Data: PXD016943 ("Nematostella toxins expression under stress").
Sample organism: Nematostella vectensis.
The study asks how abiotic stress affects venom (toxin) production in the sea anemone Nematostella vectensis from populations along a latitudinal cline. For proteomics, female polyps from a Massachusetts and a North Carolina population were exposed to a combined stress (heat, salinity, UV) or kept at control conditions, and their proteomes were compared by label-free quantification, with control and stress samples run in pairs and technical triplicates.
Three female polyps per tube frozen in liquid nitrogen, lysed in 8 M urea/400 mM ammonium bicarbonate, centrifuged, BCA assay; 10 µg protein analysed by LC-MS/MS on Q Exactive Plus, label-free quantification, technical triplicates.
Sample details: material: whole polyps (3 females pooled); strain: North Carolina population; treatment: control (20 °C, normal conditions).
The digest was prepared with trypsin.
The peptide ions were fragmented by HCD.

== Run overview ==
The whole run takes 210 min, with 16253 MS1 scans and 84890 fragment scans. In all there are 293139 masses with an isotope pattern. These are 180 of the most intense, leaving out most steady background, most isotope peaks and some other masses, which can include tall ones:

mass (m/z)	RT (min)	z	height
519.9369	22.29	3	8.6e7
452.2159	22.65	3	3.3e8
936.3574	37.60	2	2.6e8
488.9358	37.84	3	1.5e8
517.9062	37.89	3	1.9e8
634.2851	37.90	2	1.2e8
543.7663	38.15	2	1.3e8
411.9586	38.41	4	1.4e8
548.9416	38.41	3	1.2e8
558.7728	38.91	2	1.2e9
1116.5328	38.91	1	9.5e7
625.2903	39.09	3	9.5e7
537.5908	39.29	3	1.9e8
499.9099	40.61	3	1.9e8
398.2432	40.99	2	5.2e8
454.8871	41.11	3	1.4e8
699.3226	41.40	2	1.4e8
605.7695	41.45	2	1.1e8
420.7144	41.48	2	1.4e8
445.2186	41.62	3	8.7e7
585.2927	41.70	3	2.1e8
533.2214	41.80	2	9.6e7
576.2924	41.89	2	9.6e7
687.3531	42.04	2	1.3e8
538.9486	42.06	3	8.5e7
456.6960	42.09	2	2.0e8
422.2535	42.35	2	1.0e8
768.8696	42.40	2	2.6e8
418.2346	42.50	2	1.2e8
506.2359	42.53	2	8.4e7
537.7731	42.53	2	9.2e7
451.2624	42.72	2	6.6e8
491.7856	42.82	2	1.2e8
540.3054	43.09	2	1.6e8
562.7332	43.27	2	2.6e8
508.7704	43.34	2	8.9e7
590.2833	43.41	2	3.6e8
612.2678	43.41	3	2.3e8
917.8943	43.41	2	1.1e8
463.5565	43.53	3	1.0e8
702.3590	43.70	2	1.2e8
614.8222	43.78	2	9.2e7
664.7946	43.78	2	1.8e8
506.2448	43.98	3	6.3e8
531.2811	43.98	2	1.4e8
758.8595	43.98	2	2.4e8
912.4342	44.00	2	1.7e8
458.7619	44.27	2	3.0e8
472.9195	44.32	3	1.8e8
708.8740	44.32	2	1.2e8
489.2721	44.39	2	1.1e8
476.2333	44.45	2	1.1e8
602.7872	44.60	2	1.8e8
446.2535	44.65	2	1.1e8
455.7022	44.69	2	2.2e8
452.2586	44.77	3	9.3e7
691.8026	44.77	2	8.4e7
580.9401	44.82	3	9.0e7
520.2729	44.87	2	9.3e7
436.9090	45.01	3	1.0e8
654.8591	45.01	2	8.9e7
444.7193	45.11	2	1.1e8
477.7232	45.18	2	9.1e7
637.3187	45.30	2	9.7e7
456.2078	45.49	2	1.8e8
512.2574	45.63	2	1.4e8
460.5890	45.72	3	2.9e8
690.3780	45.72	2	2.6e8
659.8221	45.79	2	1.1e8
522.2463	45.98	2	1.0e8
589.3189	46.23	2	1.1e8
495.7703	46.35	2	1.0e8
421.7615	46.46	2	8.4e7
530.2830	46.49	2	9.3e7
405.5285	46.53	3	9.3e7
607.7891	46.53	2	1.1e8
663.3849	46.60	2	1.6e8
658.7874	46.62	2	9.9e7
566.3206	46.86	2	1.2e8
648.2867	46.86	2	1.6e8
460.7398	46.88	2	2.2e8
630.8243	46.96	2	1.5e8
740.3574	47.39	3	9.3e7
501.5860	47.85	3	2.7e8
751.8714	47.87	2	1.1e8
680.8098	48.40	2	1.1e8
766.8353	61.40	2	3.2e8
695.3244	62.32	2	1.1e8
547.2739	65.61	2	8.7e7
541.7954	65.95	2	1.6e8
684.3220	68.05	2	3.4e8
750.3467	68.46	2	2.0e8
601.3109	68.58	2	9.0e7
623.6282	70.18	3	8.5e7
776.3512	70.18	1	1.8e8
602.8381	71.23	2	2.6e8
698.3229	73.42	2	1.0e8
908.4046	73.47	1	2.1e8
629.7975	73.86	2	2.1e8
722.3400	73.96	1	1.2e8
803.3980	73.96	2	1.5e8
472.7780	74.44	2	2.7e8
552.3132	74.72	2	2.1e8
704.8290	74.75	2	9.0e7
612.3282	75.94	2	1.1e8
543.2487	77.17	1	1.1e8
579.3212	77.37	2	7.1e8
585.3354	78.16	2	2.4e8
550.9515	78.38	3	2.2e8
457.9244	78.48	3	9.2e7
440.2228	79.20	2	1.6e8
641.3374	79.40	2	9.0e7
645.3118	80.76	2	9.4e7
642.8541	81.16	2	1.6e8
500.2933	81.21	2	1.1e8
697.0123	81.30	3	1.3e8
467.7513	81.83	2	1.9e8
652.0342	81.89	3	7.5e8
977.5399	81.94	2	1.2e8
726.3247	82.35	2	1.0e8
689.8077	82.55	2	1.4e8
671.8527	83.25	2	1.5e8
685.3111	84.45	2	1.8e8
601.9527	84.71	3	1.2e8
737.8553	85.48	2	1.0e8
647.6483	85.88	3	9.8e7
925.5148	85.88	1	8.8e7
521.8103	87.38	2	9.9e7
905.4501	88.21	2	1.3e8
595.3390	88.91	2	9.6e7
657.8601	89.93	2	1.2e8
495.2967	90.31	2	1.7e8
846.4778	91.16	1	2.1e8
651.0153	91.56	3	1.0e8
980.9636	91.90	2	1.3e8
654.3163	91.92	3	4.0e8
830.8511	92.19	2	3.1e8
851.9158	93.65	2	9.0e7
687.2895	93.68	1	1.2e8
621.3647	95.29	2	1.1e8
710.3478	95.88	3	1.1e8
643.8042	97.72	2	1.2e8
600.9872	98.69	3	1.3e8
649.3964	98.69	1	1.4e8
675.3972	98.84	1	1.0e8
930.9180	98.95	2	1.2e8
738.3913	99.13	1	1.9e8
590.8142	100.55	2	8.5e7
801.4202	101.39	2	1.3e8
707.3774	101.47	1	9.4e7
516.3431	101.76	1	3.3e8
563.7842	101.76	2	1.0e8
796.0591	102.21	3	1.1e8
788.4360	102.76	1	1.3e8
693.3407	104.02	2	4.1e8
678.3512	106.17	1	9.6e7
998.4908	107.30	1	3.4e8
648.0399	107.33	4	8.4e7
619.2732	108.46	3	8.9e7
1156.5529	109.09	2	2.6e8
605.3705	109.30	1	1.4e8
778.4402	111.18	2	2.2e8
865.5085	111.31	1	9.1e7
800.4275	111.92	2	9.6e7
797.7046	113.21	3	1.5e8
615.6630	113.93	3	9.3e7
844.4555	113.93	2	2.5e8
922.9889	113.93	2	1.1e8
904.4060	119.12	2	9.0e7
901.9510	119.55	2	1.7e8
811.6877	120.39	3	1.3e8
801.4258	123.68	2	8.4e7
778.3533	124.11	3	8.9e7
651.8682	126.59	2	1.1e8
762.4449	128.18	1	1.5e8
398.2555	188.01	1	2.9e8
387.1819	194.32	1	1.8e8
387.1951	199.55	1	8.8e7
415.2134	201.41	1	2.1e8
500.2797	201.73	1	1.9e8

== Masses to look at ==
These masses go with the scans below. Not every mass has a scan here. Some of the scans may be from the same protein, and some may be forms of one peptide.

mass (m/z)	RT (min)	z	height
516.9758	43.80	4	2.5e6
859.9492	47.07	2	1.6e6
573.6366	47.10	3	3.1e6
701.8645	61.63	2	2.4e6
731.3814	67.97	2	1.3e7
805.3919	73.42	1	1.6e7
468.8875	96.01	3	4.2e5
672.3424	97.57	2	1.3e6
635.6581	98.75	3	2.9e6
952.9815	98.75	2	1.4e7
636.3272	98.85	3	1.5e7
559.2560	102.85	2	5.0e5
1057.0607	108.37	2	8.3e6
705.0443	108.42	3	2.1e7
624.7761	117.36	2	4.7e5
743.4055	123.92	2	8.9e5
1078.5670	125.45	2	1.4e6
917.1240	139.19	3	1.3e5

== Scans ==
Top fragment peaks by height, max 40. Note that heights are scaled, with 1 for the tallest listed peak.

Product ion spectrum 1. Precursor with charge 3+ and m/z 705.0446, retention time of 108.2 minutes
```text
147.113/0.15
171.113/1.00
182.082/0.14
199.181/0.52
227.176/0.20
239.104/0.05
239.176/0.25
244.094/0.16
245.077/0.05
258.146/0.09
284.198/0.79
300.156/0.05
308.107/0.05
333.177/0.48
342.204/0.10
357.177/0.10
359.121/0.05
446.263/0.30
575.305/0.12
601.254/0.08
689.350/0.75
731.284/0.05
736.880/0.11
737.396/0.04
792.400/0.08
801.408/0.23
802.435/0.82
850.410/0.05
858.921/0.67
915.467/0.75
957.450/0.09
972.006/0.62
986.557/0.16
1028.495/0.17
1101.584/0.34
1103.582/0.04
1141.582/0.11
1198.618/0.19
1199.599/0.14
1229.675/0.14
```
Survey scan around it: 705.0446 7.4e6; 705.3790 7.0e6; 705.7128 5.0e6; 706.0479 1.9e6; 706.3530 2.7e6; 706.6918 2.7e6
Identified fragments:
147.113 y1+ +K
333.177 y3+ +GE
446.263 y4+ +L
575.305 y5+ +E
689.350 y6+ +N
802.435 y7+ +I
986.557 y9+ +AI
1101.584 y10+ +D
1229.675 y11+ +K
736.880 y13++ +NE
801.408 y14++ +E
858.921 y15++ +D
915.467 y16++ +L
972.006 y17++ +L
171.113 b2+ +GI
284.198 b3+ +L
258.146 y2-H2O+
792.400 y14-H2O++
850.410 y15-NH3++
199.181 internal IL-CO
227.176 internal IL
244.094 internal EN
245.077 internal DE
300.156 internal DAI
342.204 internal LLD
357.177 internal INE
359.121 internal DEN
Ranking:
- GILLDENEKDAIINELGEK 99%

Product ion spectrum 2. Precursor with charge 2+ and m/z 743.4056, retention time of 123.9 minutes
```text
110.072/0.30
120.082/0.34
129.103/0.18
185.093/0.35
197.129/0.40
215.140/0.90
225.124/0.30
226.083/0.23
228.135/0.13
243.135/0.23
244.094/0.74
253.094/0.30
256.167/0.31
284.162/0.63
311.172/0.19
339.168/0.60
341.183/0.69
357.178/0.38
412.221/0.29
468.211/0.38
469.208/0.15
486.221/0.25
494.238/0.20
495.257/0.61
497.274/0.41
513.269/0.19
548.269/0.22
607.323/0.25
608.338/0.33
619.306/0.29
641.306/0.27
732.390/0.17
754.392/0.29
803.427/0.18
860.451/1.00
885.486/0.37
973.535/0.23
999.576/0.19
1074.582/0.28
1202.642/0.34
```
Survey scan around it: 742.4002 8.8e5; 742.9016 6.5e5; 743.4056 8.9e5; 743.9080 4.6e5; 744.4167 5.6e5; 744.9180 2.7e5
Identified fragments:
548.269 y5+
619.306 y6+ +A
732.390 y7+ +I
803.427 y8+ +A
860.451 y9+ +G
973.535 y10+ +I
1074.582 y11+ +T
1202.642 y13+ +GA
185.093 b2+ +(+42.01)-AA
284.162 b3+ +V
341.183 b4+ +G
412.221 b5+ +A
513.269 b6+ +T
129.103 y1-H2O+
495.257 b6-H2O+
608.338 b7-H2O+
256.167 a3+
197.129 internal TI-H2O
215.140 internal TI
228.135 internal AVG
Ranking:
- (+42.01)-AAVGATIGAIASNAEK 99%

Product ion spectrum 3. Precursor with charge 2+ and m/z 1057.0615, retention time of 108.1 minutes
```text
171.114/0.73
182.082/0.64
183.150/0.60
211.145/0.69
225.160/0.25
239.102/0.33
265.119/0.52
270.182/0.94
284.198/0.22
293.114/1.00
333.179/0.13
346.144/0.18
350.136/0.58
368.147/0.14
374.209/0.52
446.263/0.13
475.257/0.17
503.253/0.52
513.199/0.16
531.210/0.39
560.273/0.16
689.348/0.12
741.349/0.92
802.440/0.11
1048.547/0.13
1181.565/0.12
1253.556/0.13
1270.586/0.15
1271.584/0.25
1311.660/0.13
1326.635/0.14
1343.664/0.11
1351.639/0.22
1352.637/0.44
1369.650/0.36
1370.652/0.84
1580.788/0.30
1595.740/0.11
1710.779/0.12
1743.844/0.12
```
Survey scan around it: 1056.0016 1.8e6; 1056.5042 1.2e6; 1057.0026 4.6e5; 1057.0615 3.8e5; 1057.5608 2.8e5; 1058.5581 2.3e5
Same neutral mass as scan 1, in a different charge state and at about the same time. The peaks in common include that scan's b2+, b3+, y3+, y4+, y6+ and y7+.
Identified fragments:
333.179 y3+ +GEK
446.263 y4+ +L
689.348 y6+ +NE
802.440 y7+ +I
171.114 b2+ +GI
284.198 b3+ +L
1181.565 b11-NH3+
1048.547 precursor-NH3++
Ranking:
- GILLDENEKDAIINELGEK 90%

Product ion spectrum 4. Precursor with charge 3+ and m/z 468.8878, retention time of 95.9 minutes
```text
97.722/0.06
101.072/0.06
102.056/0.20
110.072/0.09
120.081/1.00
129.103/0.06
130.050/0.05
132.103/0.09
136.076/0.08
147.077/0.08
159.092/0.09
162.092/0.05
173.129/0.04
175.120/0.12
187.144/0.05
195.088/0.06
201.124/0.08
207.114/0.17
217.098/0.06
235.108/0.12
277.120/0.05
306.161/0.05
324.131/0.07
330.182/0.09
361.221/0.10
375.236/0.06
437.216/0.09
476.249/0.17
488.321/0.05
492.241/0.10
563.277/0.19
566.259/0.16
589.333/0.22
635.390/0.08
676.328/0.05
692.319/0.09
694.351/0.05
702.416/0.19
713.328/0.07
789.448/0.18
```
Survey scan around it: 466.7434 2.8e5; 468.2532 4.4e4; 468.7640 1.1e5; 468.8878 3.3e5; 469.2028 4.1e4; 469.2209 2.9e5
Identified fragments:
175.120 y1+ +R
306.161 y2+ +M
492.241 y3+ +W
563.277 y4+ +A
692.319 y5+ +E
195.088 b2+ +HG
324.131 b3+ +E
437.216 b4+ +L
566.259 b5+ +E
713.328 b6+ +F
277.120 internal EF
102.056 imm. E
110.072 imm. H
120.081 imm. F
159.092 imm. W
Ranking:
- HGELEFEAWMR 99%

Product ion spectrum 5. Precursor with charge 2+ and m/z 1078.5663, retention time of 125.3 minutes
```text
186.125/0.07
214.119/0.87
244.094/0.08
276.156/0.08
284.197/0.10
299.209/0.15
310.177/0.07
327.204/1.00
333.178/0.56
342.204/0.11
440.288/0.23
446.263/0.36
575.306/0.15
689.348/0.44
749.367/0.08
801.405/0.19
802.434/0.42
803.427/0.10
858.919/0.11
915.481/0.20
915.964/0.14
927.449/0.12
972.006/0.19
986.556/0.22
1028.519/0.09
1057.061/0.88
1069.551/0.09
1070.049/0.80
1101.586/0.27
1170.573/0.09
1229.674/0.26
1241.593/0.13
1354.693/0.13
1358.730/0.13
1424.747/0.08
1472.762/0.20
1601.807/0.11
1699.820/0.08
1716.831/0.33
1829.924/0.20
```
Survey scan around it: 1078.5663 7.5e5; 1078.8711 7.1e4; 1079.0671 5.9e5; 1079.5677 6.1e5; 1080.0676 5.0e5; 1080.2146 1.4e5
Relative to scan 1, this peptide measures about 43.01 Da heavier. Shared peaks include that scan's y6+, y7+, y9+, y10+, y11+, y14++, y15++ and y17++. Shifted by that mass: that scan's b2+ to 214.119, b3+ to 327.204.
Identified fragments:
276.156 y2+ +EK
333.178 y3+ +G
446.263 y4+ +L
575.306 y5+ +E
689.348 y6+ +N
802.434 y7+ +I
986.556 y9+ +AI
1101.586 y10+ +D
1229.674 y11+ +K
1358.730 y12+ +E
1472.762 y13+ +N
1601.807 y14+ +E
801.405 y14++
1716.831 y15+ +D
858.919 y15++
1829.924 y16+ +L
972.006 y17++ +L
214.119 b2+ +(+43.01)-GI
327.204 b3+ +L
440.288 b4+ +L
927.449 b8+
1170.573 b10+ +KD
1241.593 b11+ +A
1354.693 b12+ +I
1699.820 y15-NH3+
186.125 a2+
299.209 a3+
1069.551 precursor-H2O++
1070.049 precursor-NH3++
244.094 internal EN
342.204 internal LLD
Ranking:
- (+43.01)-GILLDENEKDAIINELGEK 80%
- none of these 20%

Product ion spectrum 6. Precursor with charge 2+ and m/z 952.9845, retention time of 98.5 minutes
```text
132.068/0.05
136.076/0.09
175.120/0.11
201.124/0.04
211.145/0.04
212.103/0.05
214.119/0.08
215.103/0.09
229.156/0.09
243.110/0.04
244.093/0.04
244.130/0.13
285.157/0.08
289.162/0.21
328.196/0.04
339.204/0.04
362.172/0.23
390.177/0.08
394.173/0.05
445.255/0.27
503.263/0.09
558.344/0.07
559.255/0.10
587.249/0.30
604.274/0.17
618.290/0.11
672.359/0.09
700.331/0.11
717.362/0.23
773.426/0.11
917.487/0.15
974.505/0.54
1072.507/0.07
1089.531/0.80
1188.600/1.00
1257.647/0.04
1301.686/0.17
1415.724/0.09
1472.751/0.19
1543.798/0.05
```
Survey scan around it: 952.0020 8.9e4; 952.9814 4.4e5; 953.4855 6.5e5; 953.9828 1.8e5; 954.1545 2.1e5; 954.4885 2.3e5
Identified fragments:
175.120 y1+ +R
289.162 y2+ +N
445.255 y4+ +GV
558.344 y5+ +L
773.426 y7+ +TN
917.487 y9+ +GS
974.505 y10+ +G
1089.531 y11+ +D
1188.600 y12+ +V
1301.686 y13+ +I
1415.724 y14+ +N
1472.751 y15+ +G
1543.798 y16+ +A
215.103 b2+ +VD
362.172 b3+ +F
604.274 b6+ +AGN
717.362 b7+ +I
1072.507 y11-NH3+
587.249 b6-NH3+
700.331 b7-NH3+
214.119 internal VN
243.110 internal AGN
285.157 internal GNI
390.177 internal FAGN
Ranking:
- VDFAGNIVDGGSTNLGVNR 99%

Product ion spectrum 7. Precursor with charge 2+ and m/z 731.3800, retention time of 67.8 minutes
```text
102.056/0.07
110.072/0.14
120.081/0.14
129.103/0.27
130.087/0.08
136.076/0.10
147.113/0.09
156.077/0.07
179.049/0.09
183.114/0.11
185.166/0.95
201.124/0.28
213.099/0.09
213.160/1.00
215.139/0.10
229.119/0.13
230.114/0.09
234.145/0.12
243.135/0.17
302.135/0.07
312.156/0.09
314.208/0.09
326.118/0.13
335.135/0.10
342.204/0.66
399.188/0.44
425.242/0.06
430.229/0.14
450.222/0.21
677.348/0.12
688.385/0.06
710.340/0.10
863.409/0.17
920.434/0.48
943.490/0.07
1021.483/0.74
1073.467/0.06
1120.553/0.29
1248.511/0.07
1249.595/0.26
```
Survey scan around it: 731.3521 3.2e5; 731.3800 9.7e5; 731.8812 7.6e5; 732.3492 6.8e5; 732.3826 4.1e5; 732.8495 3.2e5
Identified fragments:
147.113 y1+ +K
234.145 y2+ +S
450.222 y4+ +TD
677.348 y6+ +NI
863.409 y8+ +GE
920.434 y9+ +G
1021.483 y10+ +T
1120.553 y11+ +V
1249.595 y12+ +E
213.160 b2+ +VL
342.204 b3+ +E
129.103 y1-H2O+
130.087 y1-NH3+
185.166 a2+
314.208 a3+
183.114 internal VT-H2O
201.124 internal VT
215.139 internal IT
229.119 internal EV
243.135 internal LE
102.056 imm. E
Ranking:
- VLEVTGGENITDSK 99%

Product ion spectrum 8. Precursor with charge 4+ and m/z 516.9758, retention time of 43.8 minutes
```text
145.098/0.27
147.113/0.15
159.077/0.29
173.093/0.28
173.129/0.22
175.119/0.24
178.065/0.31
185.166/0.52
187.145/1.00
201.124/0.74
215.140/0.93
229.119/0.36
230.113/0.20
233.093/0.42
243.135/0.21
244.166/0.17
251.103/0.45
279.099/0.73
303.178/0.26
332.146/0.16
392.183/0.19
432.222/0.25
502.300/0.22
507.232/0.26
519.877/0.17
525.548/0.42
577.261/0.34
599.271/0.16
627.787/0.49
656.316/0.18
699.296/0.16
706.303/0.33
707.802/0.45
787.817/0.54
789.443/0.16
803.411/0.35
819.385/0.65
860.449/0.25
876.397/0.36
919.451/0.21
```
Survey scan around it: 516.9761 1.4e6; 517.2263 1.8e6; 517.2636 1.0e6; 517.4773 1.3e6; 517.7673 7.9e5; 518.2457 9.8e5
Identified fragments:
175.119 y1+ +R
303.178 y3+ +AG
432.222 y4+ +E
656.316 y6+ +SH
876.397 y8+ +GY
507.232 y9++ +H
599.271 y11++ +PS
627.787 y12++ +G
707.802 y13++ +C(+57.02)
787.817 y14++ +C(+57.02)
525.548 y14+++
279.099 b2+ +YD
392.183 b3+ +L
251.103 a2+
201.124 internal DL-CO
229.119 internal DL
Ranking:
- YDLVC(+57.02)C(+57.02)GPSHGYSHEAGR 99%

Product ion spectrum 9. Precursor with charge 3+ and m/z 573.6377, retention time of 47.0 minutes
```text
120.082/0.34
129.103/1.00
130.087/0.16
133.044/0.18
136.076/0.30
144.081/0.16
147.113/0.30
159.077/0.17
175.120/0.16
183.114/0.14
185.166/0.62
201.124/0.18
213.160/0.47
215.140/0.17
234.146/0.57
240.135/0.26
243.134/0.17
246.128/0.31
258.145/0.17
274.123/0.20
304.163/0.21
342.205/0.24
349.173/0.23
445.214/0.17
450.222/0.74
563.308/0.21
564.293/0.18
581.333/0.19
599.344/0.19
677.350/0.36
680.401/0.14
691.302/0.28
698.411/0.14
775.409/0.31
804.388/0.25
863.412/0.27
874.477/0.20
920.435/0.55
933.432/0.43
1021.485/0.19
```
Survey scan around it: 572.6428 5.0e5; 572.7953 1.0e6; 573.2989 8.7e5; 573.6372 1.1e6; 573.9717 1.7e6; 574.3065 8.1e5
Relative to scan 7, this peptide measures about 257.15 Da heavier. Shared peaks include that scan's y1+, y2+, y4+, y6+, y8+, y9+ and y10+. Shifted by that mass: that scan's b3+ to 599.344 (b5+ here).
Identified fragments:
147.113 y1+ +K
234.146 y2+ +S
349.173 y3+ +D
450.222 y4+ +T
563.308 y5+ +I
677.350 y6+ +N
863.412 y8+ +GE
920.435 y9+ +G
1021.485 y10+ +T
258.145 b2+ +EK
599.344 b5+ +VLE
698.411 b6+ +V
129.103 y1-H2O+
130.087 y1-NH3+
240.135 b2-H2O+
581.333 b5-H2O+
680.401 b6-H2O+
159.077 internal TG
183.114 internal VT-H2O
185.166 internal VL-CO
201.124 internal VT
213.160 internal VL
215.140 internal IT
243.134 internal LE
342.205 internal VLE
Ranking:
- EKVLEVTGGENITDSK 99%

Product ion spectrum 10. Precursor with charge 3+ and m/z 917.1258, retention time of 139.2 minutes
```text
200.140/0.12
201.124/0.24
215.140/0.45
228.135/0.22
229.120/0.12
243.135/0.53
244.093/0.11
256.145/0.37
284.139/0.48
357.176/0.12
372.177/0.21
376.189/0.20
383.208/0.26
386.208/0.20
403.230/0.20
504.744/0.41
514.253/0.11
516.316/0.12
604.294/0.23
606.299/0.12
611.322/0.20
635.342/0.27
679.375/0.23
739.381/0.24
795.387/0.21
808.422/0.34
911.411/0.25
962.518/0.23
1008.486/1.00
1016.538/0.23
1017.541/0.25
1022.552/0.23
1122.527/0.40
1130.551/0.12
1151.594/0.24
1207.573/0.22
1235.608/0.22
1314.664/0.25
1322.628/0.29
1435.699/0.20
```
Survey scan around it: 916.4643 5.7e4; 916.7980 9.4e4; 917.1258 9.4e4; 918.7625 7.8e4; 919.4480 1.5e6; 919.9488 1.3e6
Identified fragments:
403.230 y3+ +QQK
516.316 y4+ +L
679.375 y5+ +Y
808.422 y6+ +E
1022.552 y8+ +TL
1151.594 y9+ +E
1314.664 y10+ +Y
1322.628 b13+
1435.699 b14+ +I
386.208 y3-NH3+
357.176 internal LDQ
Ranking:
- IAVEGC(+57.02)AHGALDQIYETLEYLQQK 90%

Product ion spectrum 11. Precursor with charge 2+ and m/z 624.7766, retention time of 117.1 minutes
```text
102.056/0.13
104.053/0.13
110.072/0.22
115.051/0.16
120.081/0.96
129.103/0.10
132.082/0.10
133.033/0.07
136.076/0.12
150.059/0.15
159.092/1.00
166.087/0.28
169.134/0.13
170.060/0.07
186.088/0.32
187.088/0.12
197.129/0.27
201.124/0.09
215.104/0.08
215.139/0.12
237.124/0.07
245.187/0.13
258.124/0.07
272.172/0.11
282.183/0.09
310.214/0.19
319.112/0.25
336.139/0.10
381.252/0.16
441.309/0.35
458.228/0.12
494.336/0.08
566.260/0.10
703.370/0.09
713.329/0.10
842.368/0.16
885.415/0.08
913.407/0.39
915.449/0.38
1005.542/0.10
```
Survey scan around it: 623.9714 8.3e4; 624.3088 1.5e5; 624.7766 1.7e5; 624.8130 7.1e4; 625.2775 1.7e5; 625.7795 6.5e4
Relative to scan 4, this peptide measures about 156.10 Da lighter. Recurring here: scan 4's b5+ and b6+. Moved by the same mass: that scan's y2+ to 150.059 (y1+ here), y3+ to 336.139 (y2+ here).
Identified fragments:
150.059 y1+ +M
336.139 y2+ +W
566.260 b5+
713.329 b6+ +F
842.368 b7+ +E
913.407 b8+ +A
885.415 a8+
258.124 internal AW
102.056 imm. E
104.053 imm. M
110.072 imm. H
120.081 imm. F
159.092 imm. W
Ranking:
- HGELEFEAWM 99%

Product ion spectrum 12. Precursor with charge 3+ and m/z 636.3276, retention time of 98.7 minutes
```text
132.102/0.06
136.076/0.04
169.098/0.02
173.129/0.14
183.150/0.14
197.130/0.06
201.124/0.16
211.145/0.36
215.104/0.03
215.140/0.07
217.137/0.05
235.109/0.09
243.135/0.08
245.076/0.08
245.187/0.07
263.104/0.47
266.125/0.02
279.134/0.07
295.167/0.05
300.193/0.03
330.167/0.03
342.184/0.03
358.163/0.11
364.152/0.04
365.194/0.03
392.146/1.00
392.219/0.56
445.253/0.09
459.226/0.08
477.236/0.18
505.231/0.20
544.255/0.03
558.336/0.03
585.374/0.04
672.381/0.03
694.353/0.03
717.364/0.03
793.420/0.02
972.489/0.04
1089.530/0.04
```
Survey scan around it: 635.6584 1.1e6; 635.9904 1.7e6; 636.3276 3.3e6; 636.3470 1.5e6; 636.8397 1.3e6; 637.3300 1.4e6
Identified fragments:
445.253 y4+
558.336 y5+ +L
672.381 y6+ +N
1089.530 y11+
215.104 b2+ +VD
717.364 b7+
Ranking:
- VDFAGNIVDGGSTNLGVNR selected as M+2 90%

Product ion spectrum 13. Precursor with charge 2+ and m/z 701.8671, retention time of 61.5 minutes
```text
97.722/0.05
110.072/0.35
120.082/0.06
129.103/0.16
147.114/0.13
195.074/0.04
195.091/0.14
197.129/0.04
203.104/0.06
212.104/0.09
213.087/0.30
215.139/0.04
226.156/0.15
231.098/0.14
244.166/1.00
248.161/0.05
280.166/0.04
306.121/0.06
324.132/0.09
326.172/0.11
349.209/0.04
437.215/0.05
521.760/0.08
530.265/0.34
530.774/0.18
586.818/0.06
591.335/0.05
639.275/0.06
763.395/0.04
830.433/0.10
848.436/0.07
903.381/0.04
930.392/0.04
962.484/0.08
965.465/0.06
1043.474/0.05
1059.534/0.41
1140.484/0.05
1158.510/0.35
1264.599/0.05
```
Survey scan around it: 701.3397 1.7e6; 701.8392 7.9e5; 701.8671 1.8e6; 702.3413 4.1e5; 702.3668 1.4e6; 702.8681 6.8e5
Identified fragments:
147.114 y1+ +K
248.161 y2+ +T
349.209 y3+ +T
591.335 y5+ +EL
848.436 y7+ +EQ
962.484 y8+ +N
1059.534 y9+ +P
530.265 y9++
586.818 y10++ +L
231.098 b2+ +ET
129.103 y1-H2O+
830.433 y7-H2O+
521.760 y9-NH3++
213.087 b2-H2O+
326.172 b3-H2O+
203.104 a2+
Ranking:
- ETLPNEQELTTK 90%
Probably co-isolated: HGELSDGSFIDPK/2 at m/z 701.34, with y2+ 244.166, b3+ 324.132, b4+ 437.215, b6+ 639.275, y7+ 763.395, b9+ 930.392, y9+ 965.465, b11+ 1158.510

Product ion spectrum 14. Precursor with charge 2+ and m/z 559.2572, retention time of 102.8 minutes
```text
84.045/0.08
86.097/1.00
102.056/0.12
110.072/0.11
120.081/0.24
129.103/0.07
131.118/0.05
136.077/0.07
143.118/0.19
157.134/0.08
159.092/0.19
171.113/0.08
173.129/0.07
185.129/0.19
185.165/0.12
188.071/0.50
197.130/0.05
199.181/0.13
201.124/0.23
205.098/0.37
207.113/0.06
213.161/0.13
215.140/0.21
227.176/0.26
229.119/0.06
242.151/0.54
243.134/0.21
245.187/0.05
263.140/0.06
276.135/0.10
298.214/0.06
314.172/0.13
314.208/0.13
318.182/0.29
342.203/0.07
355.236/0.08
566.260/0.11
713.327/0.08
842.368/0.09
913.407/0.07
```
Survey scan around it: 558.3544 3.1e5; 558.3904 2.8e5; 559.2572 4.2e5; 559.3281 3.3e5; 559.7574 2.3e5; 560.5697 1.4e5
Against scan 11, the neutral mass is about 131.04 Da lighter. Shared peaks include scan 11's b5+, b6+, b7+ and b8+. Moved by the same mass: that scan's y2+ to 205.098 (y1+ here).
Identified fragments:
205.098 y1+ +W
276.135 y2+ +A
566.260 b5+
713.327 b6+ +F
842.368 b7+ +E
913.407 b8+ +A
84.045 imm. E-H2O
86.097 imm. L/I
102.056 imm. E
110.072 imm. H
120.081 imm. F
159.092 imm. W
Ranking:
- HGELEFEAW 98%

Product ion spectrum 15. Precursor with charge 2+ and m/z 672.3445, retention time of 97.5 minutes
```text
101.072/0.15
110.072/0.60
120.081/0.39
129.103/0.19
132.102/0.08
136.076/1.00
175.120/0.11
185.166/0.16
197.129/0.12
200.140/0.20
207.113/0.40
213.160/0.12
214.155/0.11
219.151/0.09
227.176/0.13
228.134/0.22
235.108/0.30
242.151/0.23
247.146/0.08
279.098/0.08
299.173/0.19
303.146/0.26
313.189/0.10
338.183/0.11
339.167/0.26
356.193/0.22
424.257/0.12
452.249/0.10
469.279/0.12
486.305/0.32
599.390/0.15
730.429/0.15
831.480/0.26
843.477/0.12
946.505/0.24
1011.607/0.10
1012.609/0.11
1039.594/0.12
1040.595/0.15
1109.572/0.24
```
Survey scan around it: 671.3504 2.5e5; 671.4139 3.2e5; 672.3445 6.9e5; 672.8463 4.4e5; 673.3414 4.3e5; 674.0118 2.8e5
Identified fragments:
175.120 y1+ +R
486.305 y4+ +PIT
599.390 y5+ +L
730.429 y6+ +M
831.480 y7+ +T
946.505 y8+ +D
1109.572 y9+ +Y
235.108 b2+ +YA
469.279 y4-NH3+
207.113 a2+
136.076 imm. Y
Ranking:
- YAYDTMLPITR 99%

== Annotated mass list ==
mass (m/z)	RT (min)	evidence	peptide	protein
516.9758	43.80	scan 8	YDLVC(+57.02)C(+57.02)GPSHGYSHEAGR	Uncharacterized protein (A7S387)
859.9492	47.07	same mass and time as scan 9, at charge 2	EKVLEVTGGENITDSK	Class II aldolase/adducin N-terminal domain-containing protein (A7S0I1)
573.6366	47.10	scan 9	EKVLEVTGGENITDSK	Class II aldolase/adducin N-terminal domain-containing protein (A7S0I1)
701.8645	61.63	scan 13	ETLPNEQELTTK	Proteasome subunit alpha type (A7SI51)
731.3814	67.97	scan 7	VLEVTGGENITDSK	Class II aldolase/adducin N-terminal domain-containing protein (A7S0I1)
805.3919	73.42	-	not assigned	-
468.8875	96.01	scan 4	HGELEFEAWMR	Class II aldolase/adducin N-terminal domain-containing protein (A7S0I1)
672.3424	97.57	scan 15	YAYDTMLPITR	Proteasome subunit alpha type (A7SI51)
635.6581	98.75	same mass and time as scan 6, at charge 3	VDFAGNIVDGGSTNLGVNR	Class II aldolase/adducin N-terminal domain-containing protein (A7S0I1)
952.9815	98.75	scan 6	VDFAGNIVDGGSTNLGVNR	Class II aldolase/adducin N-terminal domain-containing protein (A7S0I1)
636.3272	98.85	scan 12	VDFAGNIVDGGSTNLGVNR selected as M+2	Class II aldolase/adducin N-terminal domain-containing protein (A7S0I1)
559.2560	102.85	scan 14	HGELEFEAW	Class II aldolase/adducin N-terminal domain-containing protein (A7S0I1)
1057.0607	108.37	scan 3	GILLDENEKDAIINELGEK	Class II aldolase/adducin N-terminal domain-containing protein (A7S0I1)
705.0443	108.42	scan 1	GILLDENEKDAIINELGEK	Class II aldolase/adducin N-terminal domain-containing protein (A7S0I1)
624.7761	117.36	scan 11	HGELEFEAWM	Class II aldolase/adducin N-terminal domain-containing protein (A7S0I1)
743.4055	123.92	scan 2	(+42.01)-AAVGATIGAIASNAEK	Uncharacterized protein (A7S387)
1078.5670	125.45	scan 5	(+43.01)-GILLDENEKDAIINELGEK (uncertain)	Class II aldolase/adducin N-terminal domain-containing protein (A7S0I1), if the peptide is right
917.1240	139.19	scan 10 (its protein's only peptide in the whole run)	IAVEGC(+57.02)AHGALDQIYETLEYLQQK	Lariat debranching enzyme C-terminal domain-containing protein (A7SUW5) (rests on one peptide)

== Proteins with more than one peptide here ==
- Scans 1, 3, 4, 6, 7, 9, 11, 12 and 14: 7 peptides of Class II aldolase/adducin N-terminal domain-containing protein (NEMVEDRAFT_v1g99928, A7S0I1). These scans cover residues 143-161, 218-236, 291-306 and 312-322 of its 328 residues. Scan 5 may belong here too.
- Scans 2 and 8: 2 peptides of Uncharacterized protein (NEMVEDRAFT_v1g242539, A7S387). These scans cover residues 2-17 and 172-189 of its 228 residues.
- Scans 13 and 15: 2 peptides of Proteasome subunit alpha type (NEMVEDRAFT_v1g10968, A7SI51). These scans cover residues 96-106 and 196-207 of its 232 residues.